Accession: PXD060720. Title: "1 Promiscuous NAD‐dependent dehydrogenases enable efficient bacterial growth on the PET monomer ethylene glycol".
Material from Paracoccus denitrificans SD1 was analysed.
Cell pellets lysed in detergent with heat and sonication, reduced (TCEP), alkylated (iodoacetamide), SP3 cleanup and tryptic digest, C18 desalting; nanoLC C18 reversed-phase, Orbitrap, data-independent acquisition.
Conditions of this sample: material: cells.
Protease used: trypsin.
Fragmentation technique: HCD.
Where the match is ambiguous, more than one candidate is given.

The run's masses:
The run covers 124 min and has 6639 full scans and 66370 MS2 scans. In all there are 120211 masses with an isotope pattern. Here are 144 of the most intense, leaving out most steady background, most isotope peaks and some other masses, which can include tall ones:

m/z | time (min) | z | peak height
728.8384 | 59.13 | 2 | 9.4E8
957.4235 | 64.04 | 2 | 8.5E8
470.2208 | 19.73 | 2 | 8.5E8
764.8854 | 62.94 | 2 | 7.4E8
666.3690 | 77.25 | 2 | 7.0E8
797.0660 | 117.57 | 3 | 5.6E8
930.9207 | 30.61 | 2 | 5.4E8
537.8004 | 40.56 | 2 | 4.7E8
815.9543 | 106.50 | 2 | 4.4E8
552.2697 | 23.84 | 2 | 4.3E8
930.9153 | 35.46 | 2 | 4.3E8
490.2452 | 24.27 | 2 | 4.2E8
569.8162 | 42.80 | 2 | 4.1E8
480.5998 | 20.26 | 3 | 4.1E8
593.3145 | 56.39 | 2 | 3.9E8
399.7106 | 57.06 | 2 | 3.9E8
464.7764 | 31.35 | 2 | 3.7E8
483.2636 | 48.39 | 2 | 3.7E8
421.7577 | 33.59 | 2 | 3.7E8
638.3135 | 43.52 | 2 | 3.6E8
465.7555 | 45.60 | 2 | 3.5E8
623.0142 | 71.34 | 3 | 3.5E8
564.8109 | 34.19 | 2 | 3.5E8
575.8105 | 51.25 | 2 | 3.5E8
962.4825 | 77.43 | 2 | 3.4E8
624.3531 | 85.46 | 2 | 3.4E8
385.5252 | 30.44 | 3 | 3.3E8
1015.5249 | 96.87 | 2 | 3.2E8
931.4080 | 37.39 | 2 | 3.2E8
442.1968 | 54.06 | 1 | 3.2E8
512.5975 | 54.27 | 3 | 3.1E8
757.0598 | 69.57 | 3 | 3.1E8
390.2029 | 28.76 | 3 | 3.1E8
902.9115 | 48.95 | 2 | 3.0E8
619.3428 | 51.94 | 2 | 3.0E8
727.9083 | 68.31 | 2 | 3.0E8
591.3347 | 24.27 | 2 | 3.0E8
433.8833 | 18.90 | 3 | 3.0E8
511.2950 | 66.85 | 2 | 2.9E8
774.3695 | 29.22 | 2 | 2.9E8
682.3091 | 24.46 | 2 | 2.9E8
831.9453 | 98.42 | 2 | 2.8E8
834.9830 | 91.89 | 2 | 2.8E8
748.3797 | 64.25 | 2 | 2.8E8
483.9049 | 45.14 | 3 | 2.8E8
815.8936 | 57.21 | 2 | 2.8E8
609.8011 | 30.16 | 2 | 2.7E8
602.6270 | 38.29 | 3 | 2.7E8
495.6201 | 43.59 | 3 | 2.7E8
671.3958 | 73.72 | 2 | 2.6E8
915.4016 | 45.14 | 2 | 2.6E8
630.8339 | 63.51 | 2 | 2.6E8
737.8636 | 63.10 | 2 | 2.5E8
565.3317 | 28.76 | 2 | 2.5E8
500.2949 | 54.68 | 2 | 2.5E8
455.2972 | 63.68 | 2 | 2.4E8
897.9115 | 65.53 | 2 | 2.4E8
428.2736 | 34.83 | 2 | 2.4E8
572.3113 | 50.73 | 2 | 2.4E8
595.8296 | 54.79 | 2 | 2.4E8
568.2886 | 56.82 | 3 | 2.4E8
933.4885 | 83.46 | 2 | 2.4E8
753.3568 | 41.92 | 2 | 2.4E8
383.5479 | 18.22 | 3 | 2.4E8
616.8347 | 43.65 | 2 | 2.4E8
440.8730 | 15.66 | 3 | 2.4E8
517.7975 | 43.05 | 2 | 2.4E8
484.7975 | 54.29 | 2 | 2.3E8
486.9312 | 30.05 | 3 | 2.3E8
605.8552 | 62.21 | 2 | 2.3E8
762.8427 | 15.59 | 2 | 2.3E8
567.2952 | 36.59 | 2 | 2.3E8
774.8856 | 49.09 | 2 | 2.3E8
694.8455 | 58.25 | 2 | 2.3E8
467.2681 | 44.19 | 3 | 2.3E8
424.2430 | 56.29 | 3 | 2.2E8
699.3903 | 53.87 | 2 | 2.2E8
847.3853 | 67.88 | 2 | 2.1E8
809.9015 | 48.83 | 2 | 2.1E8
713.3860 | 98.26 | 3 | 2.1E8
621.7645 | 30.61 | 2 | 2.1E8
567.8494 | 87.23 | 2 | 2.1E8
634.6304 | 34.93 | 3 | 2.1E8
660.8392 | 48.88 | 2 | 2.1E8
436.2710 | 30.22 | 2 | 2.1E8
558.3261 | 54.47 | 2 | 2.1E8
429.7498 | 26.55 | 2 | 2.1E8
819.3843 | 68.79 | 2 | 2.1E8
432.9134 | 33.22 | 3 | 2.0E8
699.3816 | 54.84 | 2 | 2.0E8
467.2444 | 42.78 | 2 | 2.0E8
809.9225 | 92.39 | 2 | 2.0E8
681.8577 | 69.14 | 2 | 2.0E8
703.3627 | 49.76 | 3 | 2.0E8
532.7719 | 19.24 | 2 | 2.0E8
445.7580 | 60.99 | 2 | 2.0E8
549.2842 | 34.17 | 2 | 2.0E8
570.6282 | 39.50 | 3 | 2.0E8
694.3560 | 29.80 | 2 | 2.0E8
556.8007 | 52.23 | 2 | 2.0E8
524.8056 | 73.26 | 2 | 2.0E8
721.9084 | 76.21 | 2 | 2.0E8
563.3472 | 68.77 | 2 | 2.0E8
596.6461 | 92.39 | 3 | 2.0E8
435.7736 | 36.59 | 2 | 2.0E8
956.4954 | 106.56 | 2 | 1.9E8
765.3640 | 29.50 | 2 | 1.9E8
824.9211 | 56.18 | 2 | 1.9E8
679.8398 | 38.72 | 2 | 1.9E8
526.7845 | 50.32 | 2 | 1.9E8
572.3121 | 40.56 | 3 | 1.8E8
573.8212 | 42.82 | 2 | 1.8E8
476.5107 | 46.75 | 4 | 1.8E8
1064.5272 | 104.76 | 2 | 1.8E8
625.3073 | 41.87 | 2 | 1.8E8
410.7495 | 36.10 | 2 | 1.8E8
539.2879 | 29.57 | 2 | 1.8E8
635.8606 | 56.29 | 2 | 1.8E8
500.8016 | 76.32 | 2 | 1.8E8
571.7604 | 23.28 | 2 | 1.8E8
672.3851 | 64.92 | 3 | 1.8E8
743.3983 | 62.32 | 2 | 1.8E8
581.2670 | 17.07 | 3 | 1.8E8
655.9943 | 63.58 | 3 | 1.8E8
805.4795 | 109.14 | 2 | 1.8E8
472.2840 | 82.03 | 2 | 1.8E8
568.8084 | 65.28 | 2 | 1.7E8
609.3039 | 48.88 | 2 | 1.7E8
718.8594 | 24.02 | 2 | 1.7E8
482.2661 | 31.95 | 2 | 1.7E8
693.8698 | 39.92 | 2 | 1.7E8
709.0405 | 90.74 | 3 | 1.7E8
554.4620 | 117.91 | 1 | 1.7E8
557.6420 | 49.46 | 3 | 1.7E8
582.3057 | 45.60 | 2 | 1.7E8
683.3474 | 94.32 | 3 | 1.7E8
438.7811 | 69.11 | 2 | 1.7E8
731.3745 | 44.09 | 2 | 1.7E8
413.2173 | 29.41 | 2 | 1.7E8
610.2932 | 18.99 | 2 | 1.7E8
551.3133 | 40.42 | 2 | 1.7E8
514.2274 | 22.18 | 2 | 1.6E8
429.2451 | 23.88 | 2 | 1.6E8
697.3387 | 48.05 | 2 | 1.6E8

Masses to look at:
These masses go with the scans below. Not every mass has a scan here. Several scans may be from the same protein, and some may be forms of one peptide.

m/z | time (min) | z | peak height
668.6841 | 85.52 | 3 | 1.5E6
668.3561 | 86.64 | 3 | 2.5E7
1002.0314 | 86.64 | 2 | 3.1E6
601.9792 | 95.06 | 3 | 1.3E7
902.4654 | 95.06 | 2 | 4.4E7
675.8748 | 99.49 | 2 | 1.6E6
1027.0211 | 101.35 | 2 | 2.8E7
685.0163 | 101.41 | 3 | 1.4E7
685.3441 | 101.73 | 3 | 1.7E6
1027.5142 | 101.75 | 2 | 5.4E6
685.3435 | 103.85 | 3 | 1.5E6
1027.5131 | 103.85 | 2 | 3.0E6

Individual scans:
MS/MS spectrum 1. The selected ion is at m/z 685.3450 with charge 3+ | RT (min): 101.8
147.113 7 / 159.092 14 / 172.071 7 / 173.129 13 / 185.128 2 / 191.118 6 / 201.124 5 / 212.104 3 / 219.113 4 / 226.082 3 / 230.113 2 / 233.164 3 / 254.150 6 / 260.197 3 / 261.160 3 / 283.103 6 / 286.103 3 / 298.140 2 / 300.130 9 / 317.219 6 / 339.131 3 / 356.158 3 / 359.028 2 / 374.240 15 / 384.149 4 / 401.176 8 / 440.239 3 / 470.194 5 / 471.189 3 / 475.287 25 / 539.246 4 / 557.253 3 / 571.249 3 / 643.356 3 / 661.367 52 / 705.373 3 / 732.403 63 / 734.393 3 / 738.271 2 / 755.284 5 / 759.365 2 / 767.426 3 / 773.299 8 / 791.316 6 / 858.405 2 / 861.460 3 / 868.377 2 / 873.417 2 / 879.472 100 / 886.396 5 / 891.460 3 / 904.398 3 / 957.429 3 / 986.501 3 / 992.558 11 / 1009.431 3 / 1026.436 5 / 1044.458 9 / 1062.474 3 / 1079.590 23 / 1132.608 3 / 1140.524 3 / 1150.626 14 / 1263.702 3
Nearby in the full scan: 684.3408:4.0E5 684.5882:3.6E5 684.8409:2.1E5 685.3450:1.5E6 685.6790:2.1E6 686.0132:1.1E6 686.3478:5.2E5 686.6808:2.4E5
Best match: GNQTSTN(deam)SIASIFAWTGGLK, probability 95%
Peak assignments:
ion	m/z
y8	879.472
y7	732.403
y6	661.367
y5	475.287
y10	1079.590
y4	374.240
y11	1150.626
imm. W	159.092
internal SI-CO	173.129
y9	992.558
b11-H2O	1044.458
b3	300.130
b4	401.176
b8-H2O	773.299
b2	172.071
y1	147.113
y3	317.219
internal FA-CO	191.118
b8	791.316
b3-NH3	283.103
internal SI	201.124
b9-H2O	886.396
b5-H2O	470.194
b4-NH3	384.149
internal FA	219.113
b11	1062.474
b9	904.398
y8++	440.239
y2	260.197
b10-H2O	957.429
internal IF-CO	233.164
b6-H2O	571.249
y8-H2O	861.460
y12	1263.702
y11-H2O	1132.608
y6-H2O	643.356
internal QT-H2O	212.104
internal IF	261.160
internal QT	230.113
internal IA	185.128

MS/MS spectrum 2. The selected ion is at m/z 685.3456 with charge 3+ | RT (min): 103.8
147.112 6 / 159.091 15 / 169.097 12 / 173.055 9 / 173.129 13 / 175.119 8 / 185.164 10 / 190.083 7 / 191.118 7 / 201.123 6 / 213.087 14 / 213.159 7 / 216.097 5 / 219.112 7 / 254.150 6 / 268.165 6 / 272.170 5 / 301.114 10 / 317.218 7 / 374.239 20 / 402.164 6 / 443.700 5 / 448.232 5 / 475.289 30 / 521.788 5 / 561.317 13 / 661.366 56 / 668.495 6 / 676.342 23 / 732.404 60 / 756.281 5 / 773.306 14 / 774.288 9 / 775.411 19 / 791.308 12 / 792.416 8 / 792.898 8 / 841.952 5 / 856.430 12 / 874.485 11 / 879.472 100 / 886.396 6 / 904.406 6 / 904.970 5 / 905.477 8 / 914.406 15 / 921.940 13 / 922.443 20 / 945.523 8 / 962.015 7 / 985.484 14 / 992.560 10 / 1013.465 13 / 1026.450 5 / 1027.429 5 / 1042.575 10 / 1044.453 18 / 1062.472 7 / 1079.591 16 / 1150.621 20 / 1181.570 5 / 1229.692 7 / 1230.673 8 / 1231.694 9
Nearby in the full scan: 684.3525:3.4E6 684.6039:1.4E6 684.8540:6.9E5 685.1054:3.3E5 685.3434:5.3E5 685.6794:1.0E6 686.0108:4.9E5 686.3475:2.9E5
The same precursor as scan 1, but 2 min later. A modification may sit on another residue here, which would move the fragments between the two sites. Recurring here: that scan's y4, y5, y6, y7, y8, y9, y10 and y11.
Best match: GN(deam)QTSTNSIASIFAWTGGLK, probability 95%
Peak assignments:
ion	m/z
y8	879.472
y7	732.404
y6	661.366
y5	475.289
y4	374.239
y11	1150.621
b11-H2O	1044.453
y10	1079.591
imm. W	159.091
b8-H2O	773.306
internal SI-CO	173.129
b8	791.308
y9	992.560
b3	301.114
b2	173.055
b8-NH3	774.288
internal FA	219.112
y3	317.218
b11	1062.472
internal FA-CO	191.118
b9-H2O	886.396
internal SI	201.123
b9	904.406
b4	402.164
y1	147.112
internal TN	216.097

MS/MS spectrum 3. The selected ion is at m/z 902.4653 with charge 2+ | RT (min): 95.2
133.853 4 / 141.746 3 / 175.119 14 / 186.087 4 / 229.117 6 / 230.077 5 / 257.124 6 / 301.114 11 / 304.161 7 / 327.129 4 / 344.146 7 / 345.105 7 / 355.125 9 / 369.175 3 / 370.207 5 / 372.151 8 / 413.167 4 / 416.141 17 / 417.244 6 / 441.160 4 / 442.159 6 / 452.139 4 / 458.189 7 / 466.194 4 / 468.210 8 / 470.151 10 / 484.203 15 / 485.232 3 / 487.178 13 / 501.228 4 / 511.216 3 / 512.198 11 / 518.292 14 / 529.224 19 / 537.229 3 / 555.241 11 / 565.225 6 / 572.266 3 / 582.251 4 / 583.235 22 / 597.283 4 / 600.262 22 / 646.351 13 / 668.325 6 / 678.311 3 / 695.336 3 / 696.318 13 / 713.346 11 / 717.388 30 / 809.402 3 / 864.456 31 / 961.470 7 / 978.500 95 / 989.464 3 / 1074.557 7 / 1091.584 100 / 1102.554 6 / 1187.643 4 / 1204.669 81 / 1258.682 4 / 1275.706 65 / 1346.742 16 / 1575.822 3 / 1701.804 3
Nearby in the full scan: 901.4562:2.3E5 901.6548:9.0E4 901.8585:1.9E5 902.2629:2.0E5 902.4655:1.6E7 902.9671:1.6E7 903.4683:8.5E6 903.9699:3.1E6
Best match: LDDNAALLNFAQTLER, probability 99%
Peak assignments:
ion	m/z
y9	1091.584
y8	978.500
y10	1204.669
y11	1275.706
y7	864.456
y6	717.388
b6	600.262
b6-NH3	583.235
b5	529.224
internal DDNA	416.141
y12	1346.742
y1	175.119
y4	518.292
y5	646.351
b7-NH3	696.318
internal DNA	301.114
b5-NH3	512.198
b7	713.346
internal DNAA	372.151
y2	304.161
internal DDN	345.105
b4	458.189
y9-NH3	1074.557
b3	344.146
y8-NH3	961.470
internal NAA	257.124
y3	417.244
b2	229.117
internal DN	230.077
internal NAAL	370.207
b6-H2O	582.251
y10-NH3	1187.643
y11-NH3	1258.682
internal NA	186.087
a5	501.228
b4-NH3	441.160
y14	1575.822
b8-NH3	809.402
a6	572.266
b7-H2O	695.336
b5-H2O	511.216

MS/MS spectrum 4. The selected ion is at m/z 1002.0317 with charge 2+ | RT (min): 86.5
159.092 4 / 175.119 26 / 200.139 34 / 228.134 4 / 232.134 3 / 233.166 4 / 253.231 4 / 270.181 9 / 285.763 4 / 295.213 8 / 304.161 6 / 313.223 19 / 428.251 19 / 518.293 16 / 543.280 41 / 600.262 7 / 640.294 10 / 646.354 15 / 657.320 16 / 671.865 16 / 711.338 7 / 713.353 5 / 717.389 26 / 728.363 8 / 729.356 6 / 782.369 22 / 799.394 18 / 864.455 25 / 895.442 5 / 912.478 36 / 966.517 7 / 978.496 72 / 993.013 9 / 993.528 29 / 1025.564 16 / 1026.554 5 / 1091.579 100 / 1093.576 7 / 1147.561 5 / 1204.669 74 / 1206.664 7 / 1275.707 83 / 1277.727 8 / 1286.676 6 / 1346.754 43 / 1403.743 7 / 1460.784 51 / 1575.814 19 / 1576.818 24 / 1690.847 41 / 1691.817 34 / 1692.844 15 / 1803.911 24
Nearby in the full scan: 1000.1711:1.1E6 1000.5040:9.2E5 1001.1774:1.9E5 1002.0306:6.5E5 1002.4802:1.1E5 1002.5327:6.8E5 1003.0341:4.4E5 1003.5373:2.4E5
Against scan 3, this peptide measures about 199.13 Da heavier. Recurring here: scan 3's y6, y7, y8, y9, y10, y11, y12 and y14. Moved by the same mass: that scan's b2 to 428.251 (b4 here), b3 to 543.280 (b5 here), b4 to 657.320 (b6 here), b5 to 728.363 (b7 here), b6 to 799.394 (b8 here).
Best match: AKLDDNAALLNFAQTLER, probability 99%
Peak assignments:
ion	m/z
y9	1091.579
y11	1275.707
y10	1204.669
y8	978.496
y13	1460.784
y12	1346.754
y15	1690.847
b5	543.280
b9	912.478
b2	200.139
parent-NH3++	993.528
y1	175.119
y6	717.389
y7	864.455
y16	1803.911
y14 isotope	1576.818
b8-NH3	782.369
b4	428.251
y14	1575.814
b3	313.223
b8	799.394
b10	1025.564
y4	518.293
b6	657.320
y5	646.354
b6-NH3	640.294
b3-H2O	295.213
b7	728.363
b7-NH3	711.338
y17++	966.517
y2	304.161
b12	1286.676
internal LN	228.134

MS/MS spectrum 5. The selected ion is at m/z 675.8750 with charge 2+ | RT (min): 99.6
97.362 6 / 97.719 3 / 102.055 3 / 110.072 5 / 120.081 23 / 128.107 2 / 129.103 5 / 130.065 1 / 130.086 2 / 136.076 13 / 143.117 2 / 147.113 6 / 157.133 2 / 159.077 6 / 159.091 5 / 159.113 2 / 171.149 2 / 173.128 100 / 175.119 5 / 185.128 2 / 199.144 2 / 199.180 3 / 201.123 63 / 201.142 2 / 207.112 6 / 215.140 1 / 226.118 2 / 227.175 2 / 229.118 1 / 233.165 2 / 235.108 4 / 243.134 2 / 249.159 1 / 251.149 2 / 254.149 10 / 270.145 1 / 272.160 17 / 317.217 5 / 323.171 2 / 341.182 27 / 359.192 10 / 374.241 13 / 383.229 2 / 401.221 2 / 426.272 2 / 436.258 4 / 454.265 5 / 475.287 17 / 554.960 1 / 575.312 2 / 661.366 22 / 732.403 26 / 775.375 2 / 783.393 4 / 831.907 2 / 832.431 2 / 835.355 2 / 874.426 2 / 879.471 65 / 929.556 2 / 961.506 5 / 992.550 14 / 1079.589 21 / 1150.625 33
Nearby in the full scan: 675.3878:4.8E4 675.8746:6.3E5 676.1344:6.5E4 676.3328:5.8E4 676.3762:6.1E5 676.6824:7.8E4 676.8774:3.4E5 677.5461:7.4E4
Against scan 1, the neutral mass is about 703.28 Da lighter. The peaks in common include scan 1's y4, y5, y6, y7, y8, y9, y10 and y11. Shifted by that mass: that scan's b9 to 201.123 (b2 here), b11 to 359.192 (b4 here).
Best match: SIASIFAWTGGLK, probability 99%
Peak assignments:
ion	m/z
a2	173.128
y8	879.471
b2	201.123
y11	1150.625
b4-H2O	341.182
y7	732.403
imm. F	120.081
y6	661.366
y10	1079.589
y5	475.287
b3	272.160
y9	992.550
y4	374.241
b3-H2O	254.149
b4	359.192
y1	147.113
internal AS	159.077
y1-H2O	129.103
y3	317.217
imm. W	159.091
b5-H2O	454.265
y1-NH3	130.086
internal IA	185.128
internal IA-CO	157.133

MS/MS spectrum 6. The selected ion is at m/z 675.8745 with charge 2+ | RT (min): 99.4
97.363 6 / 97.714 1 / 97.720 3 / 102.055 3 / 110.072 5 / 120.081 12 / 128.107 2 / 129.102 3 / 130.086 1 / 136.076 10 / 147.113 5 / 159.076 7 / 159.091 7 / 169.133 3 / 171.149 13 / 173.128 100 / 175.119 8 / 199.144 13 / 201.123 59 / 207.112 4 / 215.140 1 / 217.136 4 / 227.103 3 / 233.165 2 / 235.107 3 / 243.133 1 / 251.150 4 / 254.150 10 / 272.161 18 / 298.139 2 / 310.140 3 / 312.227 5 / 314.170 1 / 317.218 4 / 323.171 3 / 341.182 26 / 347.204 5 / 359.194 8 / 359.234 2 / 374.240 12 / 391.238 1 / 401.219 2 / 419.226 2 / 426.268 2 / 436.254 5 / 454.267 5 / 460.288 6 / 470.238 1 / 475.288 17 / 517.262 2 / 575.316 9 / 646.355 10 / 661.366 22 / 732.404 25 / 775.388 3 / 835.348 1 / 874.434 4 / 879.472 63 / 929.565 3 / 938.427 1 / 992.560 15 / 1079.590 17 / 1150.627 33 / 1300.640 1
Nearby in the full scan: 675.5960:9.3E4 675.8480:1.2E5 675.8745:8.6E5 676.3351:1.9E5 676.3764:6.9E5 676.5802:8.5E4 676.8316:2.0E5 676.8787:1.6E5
The same precursor as scan 5 and at about the same time. Shared peaks include that scan's y4, y5, y6, y7, y8, y9, y10 and y11.
Best match: SIASIFAWTGGLK, probability 99%
Peak assignments:
ion	m/z
a2	173.128
y8	879.472
b2	201.123
y11	1150.627
b4-H2O	341.182
y7	732.404
y6	661.366
b3	272.161
y5	475.288
y10	1079.590
y9	992.560
imm. F	120.081
y4	374.240
b3-H2O	254.150
b4	359.194
internal AS	159.076
imm. W	159.091
y1	147.113
b5-H2O	454.267
y3	317.218
y1-H2O	129.102
internal ASIF	419.226
y1-NH3	130.086

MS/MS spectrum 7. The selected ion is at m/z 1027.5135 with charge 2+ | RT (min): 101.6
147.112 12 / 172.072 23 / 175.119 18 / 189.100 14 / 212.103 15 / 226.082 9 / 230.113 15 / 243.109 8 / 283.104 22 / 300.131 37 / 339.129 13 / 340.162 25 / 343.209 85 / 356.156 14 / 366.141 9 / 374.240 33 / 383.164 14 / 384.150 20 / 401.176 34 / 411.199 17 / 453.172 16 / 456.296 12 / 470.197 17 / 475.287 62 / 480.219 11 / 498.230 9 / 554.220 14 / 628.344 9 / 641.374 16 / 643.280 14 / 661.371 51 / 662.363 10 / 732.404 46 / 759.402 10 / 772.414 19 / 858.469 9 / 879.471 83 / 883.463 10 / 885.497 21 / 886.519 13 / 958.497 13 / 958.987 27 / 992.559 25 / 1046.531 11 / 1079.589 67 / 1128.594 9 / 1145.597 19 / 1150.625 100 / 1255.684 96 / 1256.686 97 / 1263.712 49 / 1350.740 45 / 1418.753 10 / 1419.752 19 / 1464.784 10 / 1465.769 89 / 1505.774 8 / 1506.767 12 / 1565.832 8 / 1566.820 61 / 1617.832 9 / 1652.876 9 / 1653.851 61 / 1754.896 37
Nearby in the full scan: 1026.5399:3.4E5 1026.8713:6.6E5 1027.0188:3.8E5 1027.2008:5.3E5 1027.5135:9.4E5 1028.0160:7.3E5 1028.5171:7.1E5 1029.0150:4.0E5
Same neutral mass as scan 1, in a different charge state and at about the same time. Shared peaks include scan 1's y5, y6, y7, y8, y9, y10, y11 and y12.
Best match: GNQTSTN(deam)SIASIFAWTGGLK, probability 99%
Peak assignments:
ion	m/z
y11	1150.625
y14	1465.769
y8	879.471
y10	1079.589
y5	475.287
y16	1653.851
y15	1566.820
y6	661.371
y12	1263.712
y7	732.404
y13	1350.740
y17	1754.896
b3	300.131
b4	401.176
y4	374.240
y9	992.559
b2	172.072
b3-NH3	283.104
b4-NH3	384.150
b5-H2O	470.197
internal QT-H2O	212.103
internal QT	230.113
b4-H2O	383.164
y1	147.112
internal NQ	243.109

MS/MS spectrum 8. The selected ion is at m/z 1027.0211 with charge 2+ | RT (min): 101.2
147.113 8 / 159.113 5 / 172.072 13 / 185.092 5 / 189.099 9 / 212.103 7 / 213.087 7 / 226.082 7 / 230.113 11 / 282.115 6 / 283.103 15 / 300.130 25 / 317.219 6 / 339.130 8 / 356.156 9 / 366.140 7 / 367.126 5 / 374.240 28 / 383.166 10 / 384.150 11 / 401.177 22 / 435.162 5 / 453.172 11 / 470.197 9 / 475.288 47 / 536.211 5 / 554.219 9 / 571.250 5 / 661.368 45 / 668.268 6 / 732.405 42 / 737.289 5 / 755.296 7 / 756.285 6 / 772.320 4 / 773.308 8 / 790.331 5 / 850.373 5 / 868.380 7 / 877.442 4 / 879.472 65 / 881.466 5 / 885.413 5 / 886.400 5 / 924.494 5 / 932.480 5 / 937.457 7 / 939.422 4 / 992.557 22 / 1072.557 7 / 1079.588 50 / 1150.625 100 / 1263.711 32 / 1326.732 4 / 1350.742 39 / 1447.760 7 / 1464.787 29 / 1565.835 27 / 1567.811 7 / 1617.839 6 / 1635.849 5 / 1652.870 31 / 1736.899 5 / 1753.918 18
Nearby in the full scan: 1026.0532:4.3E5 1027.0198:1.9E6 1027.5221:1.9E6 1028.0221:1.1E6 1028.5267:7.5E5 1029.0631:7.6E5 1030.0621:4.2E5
Relative to scan 7, the neutral mass is about 0.98 Da lighter. The peaks in common include scan 7's y6, y7, y8, y9, y10, y11, y12 and y13. Shifted by that mass: scan 7's y14 to 1464.787, y15 to 1565.835, y16 to 1652.870, y17 to 1753.918.
Best match: GNQTSTNSIASIFAWTGGLK, probability 99%
Peak assignments:
ion	m/z
y11	1150.625
y8	879.472
y10	1079.588
y5	475.288
y6	661.368
y7	732.405
y13	1350.742
y12	1263.711
y16	1652.870
y14	1464.787
y4	374.240
y15	1565.835
b3	300.130
y9	992.557
b4	401.177
y17	1753.918
b3-NH3	283.103
b2	172.072
internal QT	230.113
b4-NH3	384.150
b4-H2O	383.166
b5-H2O	470.197
y1	147.113
b8-NH3	773.308
y14-NH3	1447.760
internal QT-H2O	212.103
y3	317.219
y16-NH3	1635.849
b9-H2O	885.413
b8	790.331
b6-H2O	571.250
y18-H2O++	932.480
y17-NH3	1736.899
b8-H2O	772.320

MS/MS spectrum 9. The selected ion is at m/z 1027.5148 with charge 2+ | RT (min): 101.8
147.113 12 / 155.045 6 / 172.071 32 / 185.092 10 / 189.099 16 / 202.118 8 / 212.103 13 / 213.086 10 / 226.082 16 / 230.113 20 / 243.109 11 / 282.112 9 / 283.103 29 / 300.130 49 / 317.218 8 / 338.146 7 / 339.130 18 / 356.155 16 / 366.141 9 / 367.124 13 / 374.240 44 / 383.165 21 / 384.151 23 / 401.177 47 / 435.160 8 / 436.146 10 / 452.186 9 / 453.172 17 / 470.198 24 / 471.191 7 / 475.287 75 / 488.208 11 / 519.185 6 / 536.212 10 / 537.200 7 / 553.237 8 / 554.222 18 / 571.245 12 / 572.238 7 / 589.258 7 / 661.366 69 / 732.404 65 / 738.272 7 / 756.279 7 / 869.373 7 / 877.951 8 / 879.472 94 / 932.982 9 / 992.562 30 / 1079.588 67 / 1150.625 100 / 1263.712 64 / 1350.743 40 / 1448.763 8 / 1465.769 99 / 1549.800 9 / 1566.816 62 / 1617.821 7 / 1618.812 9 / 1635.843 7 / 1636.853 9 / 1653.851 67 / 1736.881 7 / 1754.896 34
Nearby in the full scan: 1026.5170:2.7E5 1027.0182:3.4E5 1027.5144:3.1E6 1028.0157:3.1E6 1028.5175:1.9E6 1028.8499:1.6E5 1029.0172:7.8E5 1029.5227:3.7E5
Same neutral mass as scan 2, in a different charge state, but 2 min earlier. A modification may sit on another residue here, which would move the fragments between the two sites. Shared peaks include scan 2's y4, y5, y6, y7, y8, y9, y10 and y11.
Best match: GNQTSTN(deam)SIASIFAWTGGLK, probability 99%
Peak assignments:
ion	m/z
y11	1150.625
y14	1465.769
y8	879.472
y5	475.287
y6	661.366
y10	1079.588
y16	1653.851
y7	732.404
y12	1263.712
y15	1566.816
b3	300.130
b4	401.177
y4	374.240
y13	1350.743
y17	1754.896
b2	172.071
y9	992.562
b3-NH3	283.103
b5-H2O	470.198
b4-NH3	384.151
b4-H2O	383.165
internal QT	230.113
internal QT-H2O	212.103
b6-H2O	571.245
y1	147.113
b5	488.208
internal NQ	243.109
y15-NH3	1549.800
y18-H2O++	932.982
y16-H2O isotope	1636.853
internal QT-CO	202.118
y3	317.218
y17++	877.951
y16-H2O	1635.843
y17-H2O	1736.881
b6	589.258
b2-NH3	155.045

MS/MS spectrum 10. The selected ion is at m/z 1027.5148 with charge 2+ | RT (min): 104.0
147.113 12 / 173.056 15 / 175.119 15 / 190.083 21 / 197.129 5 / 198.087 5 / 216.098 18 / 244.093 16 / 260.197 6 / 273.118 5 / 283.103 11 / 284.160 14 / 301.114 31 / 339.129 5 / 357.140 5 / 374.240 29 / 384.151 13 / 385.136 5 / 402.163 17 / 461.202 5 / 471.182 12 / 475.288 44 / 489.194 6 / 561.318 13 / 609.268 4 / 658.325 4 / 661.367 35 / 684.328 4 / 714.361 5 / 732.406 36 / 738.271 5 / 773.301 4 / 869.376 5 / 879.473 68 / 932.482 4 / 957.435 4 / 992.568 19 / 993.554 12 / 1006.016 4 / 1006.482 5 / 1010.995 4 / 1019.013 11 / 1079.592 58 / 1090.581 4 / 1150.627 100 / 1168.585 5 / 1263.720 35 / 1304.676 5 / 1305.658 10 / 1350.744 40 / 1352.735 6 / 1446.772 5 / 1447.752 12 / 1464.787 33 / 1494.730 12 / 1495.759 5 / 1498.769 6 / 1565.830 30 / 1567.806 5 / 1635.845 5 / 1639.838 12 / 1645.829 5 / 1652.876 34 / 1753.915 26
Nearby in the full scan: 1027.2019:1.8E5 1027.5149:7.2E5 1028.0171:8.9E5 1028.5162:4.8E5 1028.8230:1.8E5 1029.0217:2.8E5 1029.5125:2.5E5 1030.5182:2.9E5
Same precursor as scan 9, but 2 min later. A modification may sit on another residue here, which would move the fragments between the two sites. Recurring here: scan 9's y6, y7, y8, y9, y10, y11, y12 and y13.
Best match: GN(deam)QTSTNSIASIFAWTGGLK, probability 98%
Peak assignments:
ion	m/z
y11	1150.627
y8	879.473
y10	1079.592
y5	475.288
y13	1350.744
y7	732.406
y6	661.367
y12	1263.720
y16	1652.876
y14	1464.787
b3	301.114
y15	1565.830
y4	374.240
y17	1753.915
y9	992.568
internal TN	216.098
b4	402.163
internal N(deam)Q	244.093
b2	173.056
b4-H2O	384.151
y1	147.113
y14-NH3	1447.752
b5-H2O	471.182
b3-H2O	283.103
y2	260.197
b5	489.194
y14-H2O	1446.772
a3	273.118
a5	461.202
internal TN-H2O	198.087
b4-NH3	385.136
y16-NH3	1635.845
b10-H2O	957.435
y18-H2O++	932.482
b8-H2O	773.301

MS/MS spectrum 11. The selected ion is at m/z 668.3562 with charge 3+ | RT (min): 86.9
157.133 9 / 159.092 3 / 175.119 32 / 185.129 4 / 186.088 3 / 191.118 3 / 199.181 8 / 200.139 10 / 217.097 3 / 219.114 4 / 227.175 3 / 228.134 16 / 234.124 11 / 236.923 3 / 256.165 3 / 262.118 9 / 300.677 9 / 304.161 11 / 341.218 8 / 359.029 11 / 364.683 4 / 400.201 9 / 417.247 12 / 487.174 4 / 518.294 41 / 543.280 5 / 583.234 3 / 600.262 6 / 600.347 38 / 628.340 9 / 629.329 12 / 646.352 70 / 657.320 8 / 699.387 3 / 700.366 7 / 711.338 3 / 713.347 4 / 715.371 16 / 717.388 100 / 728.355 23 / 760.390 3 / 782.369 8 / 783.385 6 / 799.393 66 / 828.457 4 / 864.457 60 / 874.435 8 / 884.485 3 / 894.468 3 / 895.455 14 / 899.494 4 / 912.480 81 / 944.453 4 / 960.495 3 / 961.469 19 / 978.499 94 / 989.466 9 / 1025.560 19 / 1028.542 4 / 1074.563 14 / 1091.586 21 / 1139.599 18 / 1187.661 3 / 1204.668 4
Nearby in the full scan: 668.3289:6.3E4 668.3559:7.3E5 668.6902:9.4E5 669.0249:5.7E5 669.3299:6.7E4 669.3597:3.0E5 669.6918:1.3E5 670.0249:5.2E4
Same neutral mass as scan 4, at another charge and at about the same time. Recurring here: that scan's y2, y4, y5, y6, y7, y8, y9 and y10.
Best match: AKLDDNAALLNFAQTLER, probability 99%
Peak assignments:
ion	m/z
y6	717.388
y8	978.499
b9	912.480
y5	646.352
b8	799.393
y7	864.457
y4	518.294
y1	175.119
b7	728.355
y9	1091.586
b10	1025.560
y8-NH3	961.469
b11	1139.599
internal LN	228.134
y9-NH3	1074.563
b9-NH3	895.455
y3	417.247
y5-NH3	629.329
internal NF-CO	234.124
y2	304.161
b2	200.139
b8++	400.201
internal NF	262.118
y5-H2O	628.340
internal AL-CO	157.133
b8-NH3	782.369
internal LL-CO	199.181
b6	657.320
internal LLN	341.218
y6-NH3	700.366
b5	543.280
internal AL	185.129
b7++	364.683
y10	1204.668
internal FA	219.114
b9-H2O	894.468
internal FA-CO	191.118
y8-H2O	960.495
a9	884.485
internal AAL	256.165
internal NA	186.088
internal LL	227.175
b7-NH3	711.338

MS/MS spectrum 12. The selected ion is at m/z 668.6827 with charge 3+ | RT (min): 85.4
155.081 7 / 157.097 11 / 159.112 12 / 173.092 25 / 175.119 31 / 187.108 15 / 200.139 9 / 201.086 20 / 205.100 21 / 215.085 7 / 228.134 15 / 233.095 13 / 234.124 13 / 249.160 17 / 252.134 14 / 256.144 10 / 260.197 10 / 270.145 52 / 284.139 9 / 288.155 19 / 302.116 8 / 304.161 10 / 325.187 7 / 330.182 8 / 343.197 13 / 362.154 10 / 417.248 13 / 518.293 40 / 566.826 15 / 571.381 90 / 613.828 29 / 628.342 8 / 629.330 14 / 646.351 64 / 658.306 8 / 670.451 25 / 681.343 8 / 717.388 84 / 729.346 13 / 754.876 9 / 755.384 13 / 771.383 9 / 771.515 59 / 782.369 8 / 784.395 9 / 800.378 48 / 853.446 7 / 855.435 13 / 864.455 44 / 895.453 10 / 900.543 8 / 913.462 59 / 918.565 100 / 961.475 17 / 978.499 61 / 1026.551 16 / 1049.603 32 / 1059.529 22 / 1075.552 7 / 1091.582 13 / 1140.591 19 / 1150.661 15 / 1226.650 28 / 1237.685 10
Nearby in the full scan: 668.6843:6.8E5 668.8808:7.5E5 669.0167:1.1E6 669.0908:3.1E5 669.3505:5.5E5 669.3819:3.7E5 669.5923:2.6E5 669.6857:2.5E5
Compared with scan 4, the neutral mass is about 0.98 Da heavier. The peaks in common include that scan's y1, y2, y4, y5, y6, y7, y8 and y9. Moved by the same mass: scan 4's b6 to 658.306, b7 to 729.346, b8 to 800.378, b9 to 913.462, b10 to 1026.551.
Best match: AKLDDN(deam)AALLNFAQTLER, probability 95%
Peak assignments:
ion	m/z
y6	717.388
y5	646.351
y8	978.499
b9	913.462
b8	800.378
y7	864.455
y4	518.293
y1	175.119
b11	1140.591
y8-NH3	961.475
b10	1026.551
internal LN	228.134
y5-NH3	629.330
b7	729.346
y3	417.248
internal QTL	343.197
y9	1091.582
y2	304.161
b9-H2O	895.453
b2	200.139
b6	658.306
b8-H2O	782.369
y5-H2O	628.342
internal QTL-H2O	325.187

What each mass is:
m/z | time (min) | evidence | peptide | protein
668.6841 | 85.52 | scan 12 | AKLDDN(deam)AALLNFAQTLER | Isocitrate dehydrogenase [NADP] (A1B6A1)
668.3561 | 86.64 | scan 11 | AKLDDNAALLNFAQTLER | Isocitrate dehydrogenase [NADP] (A1B6A1)
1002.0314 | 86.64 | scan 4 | AKLDDNAALLNFAQTLER | Isocitrate dehydrogenase [NADP] (A1B6A1)
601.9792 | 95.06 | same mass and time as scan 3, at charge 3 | LDDNAALLNFAQTLER | Isocitrate dehydrogenase [NADP] (A1B6A1)
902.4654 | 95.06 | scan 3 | LDDNAALLNFAQTLER | Isocitrate dehydrogenase [NADP] (A1B6A1)
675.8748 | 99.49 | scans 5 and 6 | SIASIFAWTGGLK | Isocitrate dehydrogenase [NADP] (A1B6A1)
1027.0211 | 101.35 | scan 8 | GNQTSTNSIASIFAWTGGLK | Isocitrate dehydrogenase [NADP] (A1B6A1)
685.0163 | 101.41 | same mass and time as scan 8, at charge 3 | GNQTSTNSIASIFAWTGGLK | Isocitrate dehydrogenase [NADP] (A1B6A1)
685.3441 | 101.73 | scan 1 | GNQTSTN(deam)SIASIFAWTGGLK | Isocitrate dehydrogenase [NADP] (A1B6A1)
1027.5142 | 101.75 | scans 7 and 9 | GNQTSTN(deam)SIASIFAWTGGLK | Isocitrate dehydrogenase [NADP] (A1B6A1)
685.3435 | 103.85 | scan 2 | GN(deam)QTSTNSIASIFAWTGGLK | Isocitrate dehydrogenase [NADP] (A1B6A1)
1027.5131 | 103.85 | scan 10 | GN(deam)QTSTNSIASIFAWTGGLK | Isocitrate dehydrogenase [NADP] (A1B6A1)

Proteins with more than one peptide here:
- Scans 1, 2, 3, 4, 5, 6, 7, 8, 9, 10, 11 and 12: 4 peptides of Isocitrate dehydrogenase [NADP] (Pden_2961, A1B6A1). These scans cover residues 320-339 and 342-359 of its 404 residues.